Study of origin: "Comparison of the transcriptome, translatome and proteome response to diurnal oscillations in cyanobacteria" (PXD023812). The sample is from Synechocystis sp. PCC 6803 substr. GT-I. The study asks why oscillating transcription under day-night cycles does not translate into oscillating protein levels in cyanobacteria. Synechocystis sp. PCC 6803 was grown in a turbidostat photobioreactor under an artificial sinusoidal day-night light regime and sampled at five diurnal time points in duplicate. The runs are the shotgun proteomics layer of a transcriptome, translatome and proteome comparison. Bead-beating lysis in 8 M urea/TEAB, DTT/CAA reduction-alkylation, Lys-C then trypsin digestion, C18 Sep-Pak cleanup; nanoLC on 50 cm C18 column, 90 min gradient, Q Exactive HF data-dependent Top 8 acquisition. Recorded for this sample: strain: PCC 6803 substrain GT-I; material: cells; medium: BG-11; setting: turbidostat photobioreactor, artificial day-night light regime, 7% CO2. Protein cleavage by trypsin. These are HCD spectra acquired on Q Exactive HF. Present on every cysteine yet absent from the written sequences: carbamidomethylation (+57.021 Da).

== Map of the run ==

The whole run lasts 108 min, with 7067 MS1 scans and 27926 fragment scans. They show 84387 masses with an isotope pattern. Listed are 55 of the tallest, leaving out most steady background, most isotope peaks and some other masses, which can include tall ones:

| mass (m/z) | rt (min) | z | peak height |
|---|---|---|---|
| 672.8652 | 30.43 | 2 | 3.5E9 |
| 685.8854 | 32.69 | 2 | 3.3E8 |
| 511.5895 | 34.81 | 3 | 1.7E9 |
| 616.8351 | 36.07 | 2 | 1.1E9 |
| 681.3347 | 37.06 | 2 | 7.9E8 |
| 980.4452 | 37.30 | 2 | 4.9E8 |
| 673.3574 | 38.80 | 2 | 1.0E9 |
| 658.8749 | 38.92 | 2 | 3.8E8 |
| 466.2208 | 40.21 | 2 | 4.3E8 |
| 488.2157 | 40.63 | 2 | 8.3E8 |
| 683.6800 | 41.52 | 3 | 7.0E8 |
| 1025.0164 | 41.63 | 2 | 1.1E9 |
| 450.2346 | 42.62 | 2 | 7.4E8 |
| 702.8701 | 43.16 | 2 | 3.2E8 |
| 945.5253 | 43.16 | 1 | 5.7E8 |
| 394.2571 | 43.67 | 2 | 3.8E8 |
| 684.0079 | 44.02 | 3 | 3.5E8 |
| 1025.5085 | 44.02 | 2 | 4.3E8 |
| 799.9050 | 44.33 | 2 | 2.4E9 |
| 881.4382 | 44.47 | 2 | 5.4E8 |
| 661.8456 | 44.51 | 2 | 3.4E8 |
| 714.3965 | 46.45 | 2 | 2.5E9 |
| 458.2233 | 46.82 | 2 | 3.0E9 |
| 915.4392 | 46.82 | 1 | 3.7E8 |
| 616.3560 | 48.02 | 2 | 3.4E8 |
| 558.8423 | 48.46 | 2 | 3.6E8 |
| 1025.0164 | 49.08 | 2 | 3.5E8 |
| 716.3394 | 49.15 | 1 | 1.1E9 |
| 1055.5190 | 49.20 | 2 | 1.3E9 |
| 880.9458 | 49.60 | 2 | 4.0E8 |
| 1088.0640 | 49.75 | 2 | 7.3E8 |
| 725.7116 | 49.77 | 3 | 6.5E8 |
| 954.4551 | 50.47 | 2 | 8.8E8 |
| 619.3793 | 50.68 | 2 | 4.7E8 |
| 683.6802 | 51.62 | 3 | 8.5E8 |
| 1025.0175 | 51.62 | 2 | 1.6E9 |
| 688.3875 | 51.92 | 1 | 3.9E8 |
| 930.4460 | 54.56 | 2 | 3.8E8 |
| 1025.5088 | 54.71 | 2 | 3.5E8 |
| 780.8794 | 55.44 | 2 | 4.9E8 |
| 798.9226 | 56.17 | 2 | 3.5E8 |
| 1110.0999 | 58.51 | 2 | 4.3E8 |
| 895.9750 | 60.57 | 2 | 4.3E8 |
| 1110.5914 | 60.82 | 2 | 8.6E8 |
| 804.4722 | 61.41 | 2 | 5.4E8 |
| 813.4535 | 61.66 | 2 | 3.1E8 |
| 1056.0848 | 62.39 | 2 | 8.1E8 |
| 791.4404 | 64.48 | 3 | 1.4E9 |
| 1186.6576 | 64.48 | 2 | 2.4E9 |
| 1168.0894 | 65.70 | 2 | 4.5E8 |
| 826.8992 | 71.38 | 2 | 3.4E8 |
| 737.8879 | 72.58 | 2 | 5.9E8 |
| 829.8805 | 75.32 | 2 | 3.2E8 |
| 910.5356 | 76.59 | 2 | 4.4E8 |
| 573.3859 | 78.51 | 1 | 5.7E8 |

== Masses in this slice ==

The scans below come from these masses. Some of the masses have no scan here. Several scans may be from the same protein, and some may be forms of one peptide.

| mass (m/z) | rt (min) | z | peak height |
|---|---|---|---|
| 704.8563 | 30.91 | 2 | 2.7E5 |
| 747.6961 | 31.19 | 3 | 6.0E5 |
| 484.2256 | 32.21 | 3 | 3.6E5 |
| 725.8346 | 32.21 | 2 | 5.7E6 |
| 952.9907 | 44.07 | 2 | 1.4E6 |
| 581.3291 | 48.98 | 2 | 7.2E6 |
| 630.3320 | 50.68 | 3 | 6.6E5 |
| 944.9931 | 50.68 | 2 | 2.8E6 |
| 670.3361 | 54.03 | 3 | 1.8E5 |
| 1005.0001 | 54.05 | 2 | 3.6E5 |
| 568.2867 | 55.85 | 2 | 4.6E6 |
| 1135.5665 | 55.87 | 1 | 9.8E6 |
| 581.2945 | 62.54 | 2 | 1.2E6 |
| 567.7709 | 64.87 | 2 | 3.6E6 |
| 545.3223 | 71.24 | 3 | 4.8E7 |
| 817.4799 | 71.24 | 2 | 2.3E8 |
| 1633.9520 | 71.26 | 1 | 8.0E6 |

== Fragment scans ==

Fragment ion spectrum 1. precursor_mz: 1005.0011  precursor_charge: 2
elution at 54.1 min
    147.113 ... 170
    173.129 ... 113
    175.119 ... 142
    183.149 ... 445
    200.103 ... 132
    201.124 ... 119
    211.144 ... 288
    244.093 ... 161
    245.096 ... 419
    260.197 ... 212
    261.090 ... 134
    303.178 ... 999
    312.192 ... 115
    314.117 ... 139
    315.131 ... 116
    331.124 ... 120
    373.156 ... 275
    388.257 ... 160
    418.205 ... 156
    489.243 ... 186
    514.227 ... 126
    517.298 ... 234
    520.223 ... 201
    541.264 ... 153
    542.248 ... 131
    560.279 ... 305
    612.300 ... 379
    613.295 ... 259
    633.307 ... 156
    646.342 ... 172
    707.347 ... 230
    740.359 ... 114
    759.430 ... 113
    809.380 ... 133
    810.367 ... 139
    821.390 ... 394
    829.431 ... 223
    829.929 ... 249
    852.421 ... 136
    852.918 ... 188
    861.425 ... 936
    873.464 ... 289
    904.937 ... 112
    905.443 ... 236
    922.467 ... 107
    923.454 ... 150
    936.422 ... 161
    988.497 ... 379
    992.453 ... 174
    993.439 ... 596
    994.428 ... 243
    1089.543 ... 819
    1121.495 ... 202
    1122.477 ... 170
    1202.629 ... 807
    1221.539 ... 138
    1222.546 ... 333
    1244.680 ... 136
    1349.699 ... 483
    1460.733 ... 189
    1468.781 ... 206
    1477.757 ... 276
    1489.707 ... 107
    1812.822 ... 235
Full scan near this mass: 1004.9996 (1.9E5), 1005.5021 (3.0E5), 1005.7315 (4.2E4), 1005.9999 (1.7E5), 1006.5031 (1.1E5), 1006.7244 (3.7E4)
Sequence: LSSPM(+15.99)QFLTDNLEEQIK - confident
From: 1-deoxy-D-xylulose-5-phosphate synthase (dxs, P73067)
Marked peaks:
ion	m/z
y(1)	147.11
a(2)	173.13
b(2)	201.12
y(2)	260.20
internal TDN	331.12
internal PM(+15.99)Q	373.16
y(3)	388.26
y(4)	517.30
internal PM(+15.99)QF	520.22
internal PM(+15.99)QFL	633.31
y(5)	646.34
y(6)	759.43
y(14)-CH4SO++	829.43
y(14)-CH4SO++ iso1	829.93
y(14)-H2O++	852.42
y(14)-NH3++	852.92
y(14)++	861.43
y(7)	873.46
y(15)++	904.94
y(15)++ iso1	905.44
y(8)	988.50
y(9)	1089.54
y(10)	1202.63
y(11)	1349.70
y(12)-NH3	1460.73
y(12)	1477.76

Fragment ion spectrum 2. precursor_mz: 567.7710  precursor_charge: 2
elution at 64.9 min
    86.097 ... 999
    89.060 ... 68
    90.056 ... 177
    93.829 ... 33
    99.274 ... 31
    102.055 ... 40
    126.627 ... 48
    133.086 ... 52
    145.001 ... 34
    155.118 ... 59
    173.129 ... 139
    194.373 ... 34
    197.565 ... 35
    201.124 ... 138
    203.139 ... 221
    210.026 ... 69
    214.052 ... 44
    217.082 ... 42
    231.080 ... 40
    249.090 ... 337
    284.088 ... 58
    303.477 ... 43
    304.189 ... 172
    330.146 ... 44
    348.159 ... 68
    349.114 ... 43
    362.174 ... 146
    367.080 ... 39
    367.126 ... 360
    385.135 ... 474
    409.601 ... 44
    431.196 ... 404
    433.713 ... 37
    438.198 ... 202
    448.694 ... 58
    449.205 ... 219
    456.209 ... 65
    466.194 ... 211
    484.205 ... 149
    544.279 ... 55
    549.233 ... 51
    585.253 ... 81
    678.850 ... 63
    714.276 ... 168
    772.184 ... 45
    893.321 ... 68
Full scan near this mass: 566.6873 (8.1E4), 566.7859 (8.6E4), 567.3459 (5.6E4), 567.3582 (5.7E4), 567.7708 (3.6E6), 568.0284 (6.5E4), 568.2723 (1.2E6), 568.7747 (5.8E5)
Sequence: (-17.03)-QGDTVTM(+15.99)ISLA - confident
From: Phycobilisome 32.1 kDa linker polypeptide, phycocyanin-associated, rod 2 (cpcC2, P73204)
Marked peaks:
ion	m/z
imm. L/I	86.10
y(1)	90.06
internal TV-CO	173.13
internal TV	201.12
y(2)	203.14
internal DT	217.08
internal TM(+15.99)-H2O	231.08
internal TM(+15.99)	249.09
b(3)	284.09
internal VTM(+15.99)-H2O	330.15
internal VTM(+15.99)	348.16
internal TM(+15.99)I	362.17
b(4)-H2O	367.13
b(4)	385.14
internal TVTM(+15.99)	449.21
a(5)	456.21
b(5)-H2O	466.19
b(5)	484.21
b(6)	585.25
b(7)-H2O	714.28

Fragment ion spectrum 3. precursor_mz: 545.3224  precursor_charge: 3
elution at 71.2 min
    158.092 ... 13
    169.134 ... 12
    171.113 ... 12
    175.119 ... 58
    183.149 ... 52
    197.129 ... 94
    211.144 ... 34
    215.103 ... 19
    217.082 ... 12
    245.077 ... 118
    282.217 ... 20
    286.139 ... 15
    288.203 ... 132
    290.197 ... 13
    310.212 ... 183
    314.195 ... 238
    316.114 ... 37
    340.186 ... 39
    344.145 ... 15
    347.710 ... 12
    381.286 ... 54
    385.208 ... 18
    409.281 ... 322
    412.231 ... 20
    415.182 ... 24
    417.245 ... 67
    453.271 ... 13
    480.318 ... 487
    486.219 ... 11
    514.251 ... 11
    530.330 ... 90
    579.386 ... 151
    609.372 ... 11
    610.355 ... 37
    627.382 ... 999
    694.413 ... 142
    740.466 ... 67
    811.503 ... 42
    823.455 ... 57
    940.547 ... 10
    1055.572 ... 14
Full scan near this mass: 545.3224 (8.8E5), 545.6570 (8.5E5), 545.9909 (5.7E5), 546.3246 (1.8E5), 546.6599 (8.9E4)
Sequence: (+26.02)-LGIVAVDEAIPLELR - fairly confident
From: Phycobilisome 32.1 kDa linker polypeptide, phycocyanin-associated, rod 2 (cpcC2, P73204)
Marked peaks:
ion	m/z
y(1)-NH3	158.09
a(2)	169.13
internal GI	171.11
y(1)	175.12
internal IP-CO	183.15
b(2)	197.13
internal IP	211.14
internal VD	215.10
internal DE-CO	217.08
internal DE	245.08
a(3)	282.22
internal AVD	286.14
y(2)	288.20
b(3)	310.21
y(5)++	314.20
internal DEA	316.11
internal PLE	340.19
internal VDE	344.15
a(4)	381.29
internal VAVD	385.21
b(4)	409.28
internal AVDE	415.18
y(3)	417.25
internal IPLE	453.27
b(5)	480.32
y(4)	530.33
b(6)	579.39
y(5)-H2O	609.37
y(5)-NH3	610.36
y(5)	627.38
b(7)	694.41
y(6)	740.47
y(7)	811.50
b(8)	823.46
y(8)	940.55
y(9)	1055.57

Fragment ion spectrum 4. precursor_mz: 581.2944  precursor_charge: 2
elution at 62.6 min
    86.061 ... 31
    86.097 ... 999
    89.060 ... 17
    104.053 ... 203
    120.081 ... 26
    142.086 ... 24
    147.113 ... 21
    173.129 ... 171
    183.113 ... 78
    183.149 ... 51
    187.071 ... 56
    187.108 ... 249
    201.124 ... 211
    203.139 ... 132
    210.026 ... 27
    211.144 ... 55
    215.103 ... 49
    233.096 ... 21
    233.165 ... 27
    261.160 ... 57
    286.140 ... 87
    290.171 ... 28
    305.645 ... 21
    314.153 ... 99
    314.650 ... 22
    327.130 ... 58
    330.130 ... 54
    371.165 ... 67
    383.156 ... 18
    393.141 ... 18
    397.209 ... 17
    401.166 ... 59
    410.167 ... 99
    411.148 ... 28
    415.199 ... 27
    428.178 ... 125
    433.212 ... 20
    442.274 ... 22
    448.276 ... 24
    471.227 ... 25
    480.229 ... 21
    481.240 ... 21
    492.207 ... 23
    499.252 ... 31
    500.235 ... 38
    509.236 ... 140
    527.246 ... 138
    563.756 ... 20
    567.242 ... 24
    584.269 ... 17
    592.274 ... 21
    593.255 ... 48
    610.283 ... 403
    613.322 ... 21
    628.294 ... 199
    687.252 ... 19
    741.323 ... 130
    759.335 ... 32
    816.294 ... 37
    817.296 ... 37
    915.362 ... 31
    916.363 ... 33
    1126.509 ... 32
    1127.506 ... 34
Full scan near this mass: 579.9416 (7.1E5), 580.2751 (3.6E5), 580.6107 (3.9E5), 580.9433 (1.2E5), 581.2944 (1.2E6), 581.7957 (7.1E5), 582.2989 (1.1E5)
Sequence: (+26.02)-QGDTVTMISLA - fairly confident
From: Phycobilisome 32.1 kDa linker polypeptide, phycocyanin-associated, rod 2 (cpcC2, P73204)
Marked peaks:
ion	m/z
imm. L/I	86.10
imm. M	104.05
internal TV-CO	173.13
internal TV-H2O	183.11
internal TV	201.12
y(2)	203.14
internal TM	233.10
y(3)	290.17
b(3)	327.13
b(4)-H2O	410.17
b(4)-NH3	411.15
b(4)	428.18
internal TVTM	433.21
a(5)	499.25
b(5)-H2O	509.24
b(5)	527.25
b(6)-H2O	610.28
b(6)	628.29
b(7)-H2O	741.32
b(7)	759.34

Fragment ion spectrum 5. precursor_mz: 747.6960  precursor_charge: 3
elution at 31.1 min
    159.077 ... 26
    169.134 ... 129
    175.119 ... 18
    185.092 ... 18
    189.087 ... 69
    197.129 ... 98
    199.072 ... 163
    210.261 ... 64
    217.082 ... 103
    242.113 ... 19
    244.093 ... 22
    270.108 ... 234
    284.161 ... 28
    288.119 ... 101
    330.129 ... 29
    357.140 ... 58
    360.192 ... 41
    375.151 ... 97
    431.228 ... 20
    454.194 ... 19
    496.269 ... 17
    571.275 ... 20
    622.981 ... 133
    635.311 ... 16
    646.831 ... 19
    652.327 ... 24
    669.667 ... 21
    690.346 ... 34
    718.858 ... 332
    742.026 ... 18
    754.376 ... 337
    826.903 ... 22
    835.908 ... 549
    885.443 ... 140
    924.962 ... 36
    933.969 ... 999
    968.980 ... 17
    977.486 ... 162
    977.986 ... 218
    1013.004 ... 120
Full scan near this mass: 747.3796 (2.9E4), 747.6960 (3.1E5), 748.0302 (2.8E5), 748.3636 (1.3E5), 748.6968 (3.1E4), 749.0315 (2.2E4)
Sequence: N(+0.98)TASPVYAGSTAESLRGTSAGSR - confident
From: Phycobilisome 32.1 kDa linker polypeptide, phycocyanin-associated, rod 2 (cpcC2, P73204)
Marked peaks:
ion	m/z
internal AS	159.08
internal PV-CO	169.13
y(1)	175.12
internal SP	185.09
a(2)	189.09
internal PV	197.13
b(2)-H2O	199.07
b(2)	217.08
b(3)-H2O	270.11
internal SPV	284.16
b(3)	288.12
b(4)-H2O	357.14
internal PVY	360.19
b(4)	375.15
internal PVYA	431.23
b(5)-H2O	454.19
y(10)++	496.27
b(6)	571.28
y(7)	635.31
y(13)++	646.83
y(14)++	690.35
y(15)++	718.86
precursor-NH3+++	742.03
y(16)++	754.38
y(17)-H2O++	826.90
y(17)++	835.91
y(18)++	885.44
y(19)-H2O++	924.96
y(19)++	933.97
y(20)-NH3++	968.98
y(20)++	977.49
y(20)++ iso1	977.99
y(21)++	1013.00

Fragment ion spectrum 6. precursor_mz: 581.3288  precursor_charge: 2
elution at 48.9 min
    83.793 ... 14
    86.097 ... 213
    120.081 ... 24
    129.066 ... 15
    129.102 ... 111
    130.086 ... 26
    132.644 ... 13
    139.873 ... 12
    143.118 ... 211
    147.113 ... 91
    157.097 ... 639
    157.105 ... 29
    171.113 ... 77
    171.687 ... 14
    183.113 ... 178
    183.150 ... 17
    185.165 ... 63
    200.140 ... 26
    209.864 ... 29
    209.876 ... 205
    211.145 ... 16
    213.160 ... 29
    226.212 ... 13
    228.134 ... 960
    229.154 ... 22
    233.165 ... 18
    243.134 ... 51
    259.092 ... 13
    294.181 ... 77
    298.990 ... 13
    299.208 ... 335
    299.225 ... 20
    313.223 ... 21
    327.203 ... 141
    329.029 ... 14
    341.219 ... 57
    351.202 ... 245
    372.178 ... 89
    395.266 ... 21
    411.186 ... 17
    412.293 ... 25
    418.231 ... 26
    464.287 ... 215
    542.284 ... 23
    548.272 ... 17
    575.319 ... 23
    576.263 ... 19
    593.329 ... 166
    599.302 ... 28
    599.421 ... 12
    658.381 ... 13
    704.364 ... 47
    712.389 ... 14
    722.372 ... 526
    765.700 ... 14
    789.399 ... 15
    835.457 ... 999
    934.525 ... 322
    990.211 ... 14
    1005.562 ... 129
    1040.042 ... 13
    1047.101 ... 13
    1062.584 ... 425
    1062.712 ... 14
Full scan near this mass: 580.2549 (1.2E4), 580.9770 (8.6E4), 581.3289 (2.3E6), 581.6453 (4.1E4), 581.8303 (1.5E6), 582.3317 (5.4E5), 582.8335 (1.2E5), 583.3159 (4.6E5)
Sequence: VGAVIEELGFK - confident
From: 1-deoxy-D-xylulose-5-phosphate synthase (dxs, P73067)
Marked peaks:
ion	m/z
imm. L/I	86.10
imm. F	120.08
internal GA	129.07
a(2)	129.10
y(1)-NH3	130.09
internal AV-CO	143.12
y(1)	147.11
b(2)	157.10
internal AV	171.11
internal VI-CO	185.17
a(3)	200.14
internal VI	213.16
b(3)	228.13
internal IE	243.13
internal EE	259.09
y(2)	294.18
a(4)	299.21
b(4)	327.20
internal GAVI	341.22
y(3)	351.20
internal IEE	372.18
y(7)++	418.23
y(4)	464.29
y(5)-H2O	575.32
y(5)	593.33
y(6)-H2O	704.36
y(6)	722.37
y(7)	835.46
y(8)	934.53
y(9)	1005.56
y(10)	1062.58

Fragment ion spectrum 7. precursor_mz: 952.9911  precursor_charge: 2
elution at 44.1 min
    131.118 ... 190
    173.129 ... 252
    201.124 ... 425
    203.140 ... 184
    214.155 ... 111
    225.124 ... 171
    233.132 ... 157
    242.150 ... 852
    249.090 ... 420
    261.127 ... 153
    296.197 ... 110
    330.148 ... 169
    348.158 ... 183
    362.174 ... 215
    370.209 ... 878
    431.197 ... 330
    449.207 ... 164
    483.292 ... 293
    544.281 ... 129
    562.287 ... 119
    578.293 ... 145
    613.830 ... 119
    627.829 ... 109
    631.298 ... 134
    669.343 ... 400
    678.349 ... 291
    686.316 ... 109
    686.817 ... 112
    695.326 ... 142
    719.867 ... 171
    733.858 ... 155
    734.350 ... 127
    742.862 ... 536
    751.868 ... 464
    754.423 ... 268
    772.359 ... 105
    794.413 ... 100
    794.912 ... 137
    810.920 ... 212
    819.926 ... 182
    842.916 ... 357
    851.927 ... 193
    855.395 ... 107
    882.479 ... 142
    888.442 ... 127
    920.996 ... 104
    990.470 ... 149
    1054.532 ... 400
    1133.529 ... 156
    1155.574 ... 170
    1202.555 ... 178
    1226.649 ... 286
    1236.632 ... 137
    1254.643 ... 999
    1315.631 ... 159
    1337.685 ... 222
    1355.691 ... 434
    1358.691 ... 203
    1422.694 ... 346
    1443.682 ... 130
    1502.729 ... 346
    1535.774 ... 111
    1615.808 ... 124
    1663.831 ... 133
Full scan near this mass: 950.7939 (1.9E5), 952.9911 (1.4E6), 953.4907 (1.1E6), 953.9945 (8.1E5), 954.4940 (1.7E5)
Compared with scan 2, the neutral mass is about 770.44 Da heavier. Shared peaks include that scan's y(2). Shifted by that mass: that scan's b(3) to 1054.53 (b(9) here), b(4) to 1155.57 (b(10) here), b(5) to 1254.64 (b(11) here), b(6) to 1355.69 (b(12) here).
Sequence: LQQIN(+0.98)RQGDTVTM(+15.99)ISLA - fairly confident
From: Phycobilisome 32.1 kDa linker polypeptide, phycocyanin-associated, rod 2 (cpcC2, P73204)
Marked peaks:
ion	m/z
internal TV-CO	173.13
internal TV	201.12
y(2)	203.14
a(2)	214.16
b(2)-NH3	225.12
internal M(+15.99)I-CO	233.13
b(2)	242.15
internal TM(+15.99)	249.09
internal M(+15.99)I	261.13
internal VTM(+15.99)-H2O	330.15
internal VTM(+15.99)	348.16
internal TM(+15.99)I	362.17
b(3)	370.21
internal TVTM(+15.99)	449.21
b(4)	483.29
b(10)++	578.29
b(11)++	627.83
b(12)-H2O++	669.34
b(12)++	678.35
b(13)-H2O++	742.86
b(13)++	751.87
b(6)	754.42
b(15)-H2O++	842.92
b(15)++	851.93
b(7)	882.48
precursor-CH4SO++	921.00
b(9)	1054.53
b(10)	1155.57
a(11)	1226.65
b(11)-H2O	1236.63
b(11)	1254.64
b(12)-H2O	1337.69
b(12)	1355.69
y(13)-CH4SO	1358.69
y(13)	1422.69
b(13)	1502.73
y(14)	1535.77
b(14)	1615.81
y(15)	1663.83

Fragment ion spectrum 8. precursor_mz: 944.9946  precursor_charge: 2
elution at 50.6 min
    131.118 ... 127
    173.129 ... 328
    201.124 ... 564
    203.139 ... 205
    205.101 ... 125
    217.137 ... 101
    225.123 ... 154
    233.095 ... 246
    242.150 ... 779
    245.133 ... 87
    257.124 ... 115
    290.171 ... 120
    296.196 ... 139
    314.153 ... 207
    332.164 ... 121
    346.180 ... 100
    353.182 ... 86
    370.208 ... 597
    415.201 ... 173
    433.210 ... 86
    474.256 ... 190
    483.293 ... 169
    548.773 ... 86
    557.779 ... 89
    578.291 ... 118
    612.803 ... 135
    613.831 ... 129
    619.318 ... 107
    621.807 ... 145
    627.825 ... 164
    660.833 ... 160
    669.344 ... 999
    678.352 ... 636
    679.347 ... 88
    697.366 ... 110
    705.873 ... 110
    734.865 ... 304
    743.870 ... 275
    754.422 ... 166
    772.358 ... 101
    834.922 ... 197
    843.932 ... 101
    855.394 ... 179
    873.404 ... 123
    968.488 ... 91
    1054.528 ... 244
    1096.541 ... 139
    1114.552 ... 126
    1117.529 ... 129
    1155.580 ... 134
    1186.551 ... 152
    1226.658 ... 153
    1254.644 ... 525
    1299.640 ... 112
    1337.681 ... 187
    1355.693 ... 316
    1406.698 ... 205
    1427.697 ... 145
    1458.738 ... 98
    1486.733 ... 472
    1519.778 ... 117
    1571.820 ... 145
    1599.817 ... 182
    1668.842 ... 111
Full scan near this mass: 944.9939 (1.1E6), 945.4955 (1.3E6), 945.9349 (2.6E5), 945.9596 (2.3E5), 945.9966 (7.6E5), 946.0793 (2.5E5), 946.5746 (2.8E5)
Against scan 7, the neutral mass is about 15.99 Da lighter. The peaks in common include that scan's b(9), b(10), b(10)++, b(11), b(11)++, b(12), b(12)++ and y(2). Moved by the same mass, divided by the ion's charge: that scan's b(13) to 1486.73, b(13)++ to 743.87, b(14) to 1599.82, b(15)++ to 843.93, y(13) to 1406.70.
Sequence: LQQIN(+0.98)RQGDTVTMISLA - fairly confident
From: Phycobilisome 32.1 kDa linker polypeptide, phycocyanin-associated, rod 2 (cpcC2, P73204)
Marked peaks:
ion	m/z
internal TV-CO	173.13
internal TV	201.12
y(2)	203.14
internal TM-CO	205.10
internal MI-CO	217.14
b(2)-NH3	225.12
internal TM	233.10
b(2)	242.15
internal MI	245.13
internal QQ	257.12
y(3)	290.17
internal VTM-H2O	314.15
internal VTM	332.16
internal TMI	346.18
b(3)-NH3	353.18
b(3)	370.21
internal TVTM	433.21
b(4)	483.29
b(10)++	578.29
b(11)-NH3++	619.32
b(11)++	627.83
b(12)-H2O++	669.34
b(12)++	678.35
b(13)-H2O++	734.87
b(13)++	743.87
b(6)	754.42
b(15)-H2O++	834.92
b(15)++	843.93
b(9)	1054.53
b(10)	1155.58
b(11)	1254.64
b(12)-H2O	1337.68
b(12)	1355.69
y(13)	1406.70
a(13)	1458.74
b(13)	1486.73
y(14)	1519.78
a(14)	1571.82
b(14)	1599.82
b(15)-H2O	1668.84

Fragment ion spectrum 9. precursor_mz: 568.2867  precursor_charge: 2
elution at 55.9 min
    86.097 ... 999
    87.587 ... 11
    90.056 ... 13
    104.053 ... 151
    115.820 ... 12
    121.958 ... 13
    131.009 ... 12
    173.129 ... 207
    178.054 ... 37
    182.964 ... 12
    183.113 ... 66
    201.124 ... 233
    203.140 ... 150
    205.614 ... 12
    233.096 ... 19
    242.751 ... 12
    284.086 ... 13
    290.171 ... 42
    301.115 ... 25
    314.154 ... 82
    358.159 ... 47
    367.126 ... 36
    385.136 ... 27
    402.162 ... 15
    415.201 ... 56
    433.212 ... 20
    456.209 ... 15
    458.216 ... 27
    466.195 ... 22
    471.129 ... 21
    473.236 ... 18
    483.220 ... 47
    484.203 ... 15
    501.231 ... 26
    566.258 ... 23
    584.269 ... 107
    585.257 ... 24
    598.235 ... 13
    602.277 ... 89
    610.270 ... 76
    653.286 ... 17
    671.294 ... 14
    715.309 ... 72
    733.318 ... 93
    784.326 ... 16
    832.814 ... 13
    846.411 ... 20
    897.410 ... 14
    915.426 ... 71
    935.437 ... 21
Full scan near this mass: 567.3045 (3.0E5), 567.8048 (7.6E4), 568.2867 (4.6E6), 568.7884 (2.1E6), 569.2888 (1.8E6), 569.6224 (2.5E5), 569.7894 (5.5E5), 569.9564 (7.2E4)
Against scan 4, the neutral mass is about 26.02 Da lighter. Recurring here: scan 4's y(2) and y(3). Shifted by that mass: scan 4's b(3) to 301.12, b(4) to 402.16, b(5) to 501.23, b(6) to 602.28, b(7) to 733.32.
Sequence: QGDTVTMISLA - confident
From: Phycobilisome 32.1 kDa linker polypeptide, phycocyanin-associated, rod 2 (cpcC2, P73204)
Marked peaks:
ion	m/z
imm. L/I	86.10
y(1)	90.06
imm. M	104.05
internal TV-CO	173.13
internal TV-H2O	183.11
internal TV	201.12
y(2)	203.14
internal TM	233.10
b(3)-NH3	284.09
y(3)	290.17
b(3)	301.12
b(4)-NH3	385.14
b(4)	402.16
internal TVTM	433.21
a(5)	473.24
b(5)-H2O	483.22
b(5)-NH3	484.20
b(5)	501.23
b(6)-H2O	584.27
b(6)-NH3	585.26
b(6)	602.28
b(7)-H2O	715.31
b(7)	733.32
b(8)	846.41
b(9)-H2O	915.43

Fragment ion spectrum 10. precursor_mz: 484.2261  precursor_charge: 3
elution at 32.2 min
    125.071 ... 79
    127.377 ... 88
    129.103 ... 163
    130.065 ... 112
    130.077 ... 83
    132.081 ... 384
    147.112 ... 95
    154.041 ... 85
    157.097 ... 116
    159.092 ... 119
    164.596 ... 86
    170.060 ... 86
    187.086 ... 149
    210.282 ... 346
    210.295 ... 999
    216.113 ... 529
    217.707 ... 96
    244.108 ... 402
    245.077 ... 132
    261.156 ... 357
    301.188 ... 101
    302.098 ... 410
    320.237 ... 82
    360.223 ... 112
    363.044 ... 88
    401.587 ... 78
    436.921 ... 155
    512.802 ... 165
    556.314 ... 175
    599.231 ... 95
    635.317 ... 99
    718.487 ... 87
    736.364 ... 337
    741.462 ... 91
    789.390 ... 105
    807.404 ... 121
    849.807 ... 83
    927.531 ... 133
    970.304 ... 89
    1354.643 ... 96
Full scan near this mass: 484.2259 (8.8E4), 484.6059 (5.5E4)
Sequence: GWDEGVATM(+15.99)QVGGK - confident
From: Peptidyl-prolyl cis-trans isomerase (ytfC, P73037)
Marked peaks:
ion	m/z
y(1)-H2O	129.10
y(1)	147.11
imm. W	159.09
a(2)	216.11
b(2)	244.11
y(3)	261.16
internal DEG	302.10
y(4)	360.22
y(6)	635.32
y(7)	736.36
y(8)-H2O	789.39
y(8)	807.40

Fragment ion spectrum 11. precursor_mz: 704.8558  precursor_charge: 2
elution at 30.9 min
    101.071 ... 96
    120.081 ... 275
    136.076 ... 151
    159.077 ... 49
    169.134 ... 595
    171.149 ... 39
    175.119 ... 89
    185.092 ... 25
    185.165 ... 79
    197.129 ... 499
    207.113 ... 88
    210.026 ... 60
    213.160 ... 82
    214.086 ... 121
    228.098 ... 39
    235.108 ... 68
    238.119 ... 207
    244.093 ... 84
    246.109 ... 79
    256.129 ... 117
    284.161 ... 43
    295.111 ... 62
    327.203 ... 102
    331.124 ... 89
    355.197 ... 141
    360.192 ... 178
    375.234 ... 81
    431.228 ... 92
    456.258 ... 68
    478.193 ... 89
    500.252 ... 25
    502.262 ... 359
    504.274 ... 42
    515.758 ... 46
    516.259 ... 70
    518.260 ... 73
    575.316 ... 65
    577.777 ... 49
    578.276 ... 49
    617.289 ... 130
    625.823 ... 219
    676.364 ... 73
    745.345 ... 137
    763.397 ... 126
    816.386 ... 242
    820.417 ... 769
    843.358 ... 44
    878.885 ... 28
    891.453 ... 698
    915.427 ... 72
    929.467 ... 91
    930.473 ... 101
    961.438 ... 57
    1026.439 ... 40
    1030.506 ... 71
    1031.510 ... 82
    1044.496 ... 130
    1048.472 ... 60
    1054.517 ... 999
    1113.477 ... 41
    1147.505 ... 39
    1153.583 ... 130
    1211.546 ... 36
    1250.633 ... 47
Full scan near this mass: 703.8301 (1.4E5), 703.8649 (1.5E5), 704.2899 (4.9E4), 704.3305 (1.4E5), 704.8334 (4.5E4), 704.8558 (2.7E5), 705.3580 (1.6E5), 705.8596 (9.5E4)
Sequence: ASPVYAGSTAESLR - confident
From: Phycobilisome 32.1 kDa linker polypeptide, phycocyanin-associated, rod 2 (cpcC2, P73204)
Marked peaks:
ion	m/z
imm. Y	136.08
b(2)	159.08
internal PV-CO	169.13
y(1)	175.12
internal SP	185.09
internal PV	197.13
internal YA-CO	207.11
internal GST-H2O	228.10
internal YA	235.11
b(3)-H2O	238.12
internal GST	246.11
b(3)	256.13
internal SPV	284.16
a(4)	327.20
b(4)	355.20
internal PVY	360.19
y(3)	375.23
internal PVYA	431.23
b(5)-H2O	500.25
y(4)	504.27
b(5)	518.26
y(5)	575.32
y(12)++	625.82
y(6)	676.36
y(7)	763.40
b(9)-H2O	816.39
y(8)	820.42
y(9)	891.45
y(10)	1054.52
y(11)	1153.58
y(12)	1250.63

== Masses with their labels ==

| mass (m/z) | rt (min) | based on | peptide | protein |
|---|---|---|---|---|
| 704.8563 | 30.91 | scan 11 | ASPVYAGSTAESLR | cpcC2 |
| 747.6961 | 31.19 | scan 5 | N(+0.98)TASPVYAGSTAESLRGTSAGSR | cpcC2 |
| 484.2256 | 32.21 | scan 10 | GWDEGVATM(+15.99)QVGGK | ytfC |
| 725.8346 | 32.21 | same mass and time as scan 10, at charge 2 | GWDEGVATM(+15.99)QVGGK | ytfC |
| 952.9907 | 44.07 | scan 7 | LQQIN(+0.98)RQGDTVTM(+15.99)ISLA | cpcC2 |
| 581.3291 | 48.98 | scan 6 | VGAVIEELGFK | dxs |
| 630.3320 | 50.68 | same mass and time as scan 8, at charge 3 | LQQIN(+0.98)RQGDTVTMISLA | cpcC2 |
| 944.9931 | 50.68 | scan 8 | LQQIN(+0.98)RQGDTVTMISLA | cpcC2 |
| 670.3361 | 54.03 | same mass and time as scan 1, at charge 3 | LSSPM(+15.99)QFLTDNLEEQIK | dxs |
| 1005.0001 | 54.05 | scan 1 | LSSPM(+15.99)QFLTDNLEEQIK | dxs |
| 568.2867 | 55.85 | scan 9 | QGDTVTMISLA | cpcC2 |
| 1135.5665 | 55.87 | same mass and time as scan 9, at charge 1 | QGDTVTMISLA | cpcC2 |
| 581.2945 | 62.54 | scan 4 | (+26.02)-QGDTVTMISLA | cpcC2 |
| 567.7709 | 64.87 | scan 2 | (-17.03)-QGDTVTM(+15.99)ISLA | cpcC2 |
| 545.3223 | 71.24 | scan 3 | (+26.02)-LGIVAVDEAIPLELR | cpcC2 |
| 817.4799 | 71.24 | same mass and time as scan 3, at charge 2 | (+26.02)-LGIVAVDEAIPLELR | cpcC2 |
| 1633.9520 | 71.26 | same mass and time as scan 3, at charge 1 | (+26.02)-LGIVAVDEAIPLELR | cpcC2 |

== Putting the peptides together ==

- Scans 1 and 6: 2 peptides of 1-deoxy-D-xylulose-5-phosphate synthase (dxs, P73067). These scans cover residues 194-210 and 238-248 of its 640 residues.
- Scans 2, 3, 4, 5, 7, 8, 9 and 11: 5 peptides of Phycobilisome 32.1 kDa linker polypeptide, phycocyanin-associated, rod 2 (cpcC2, P73204). These scans cover residues 10-24, 197-219 and 257-273 of its 273 residues.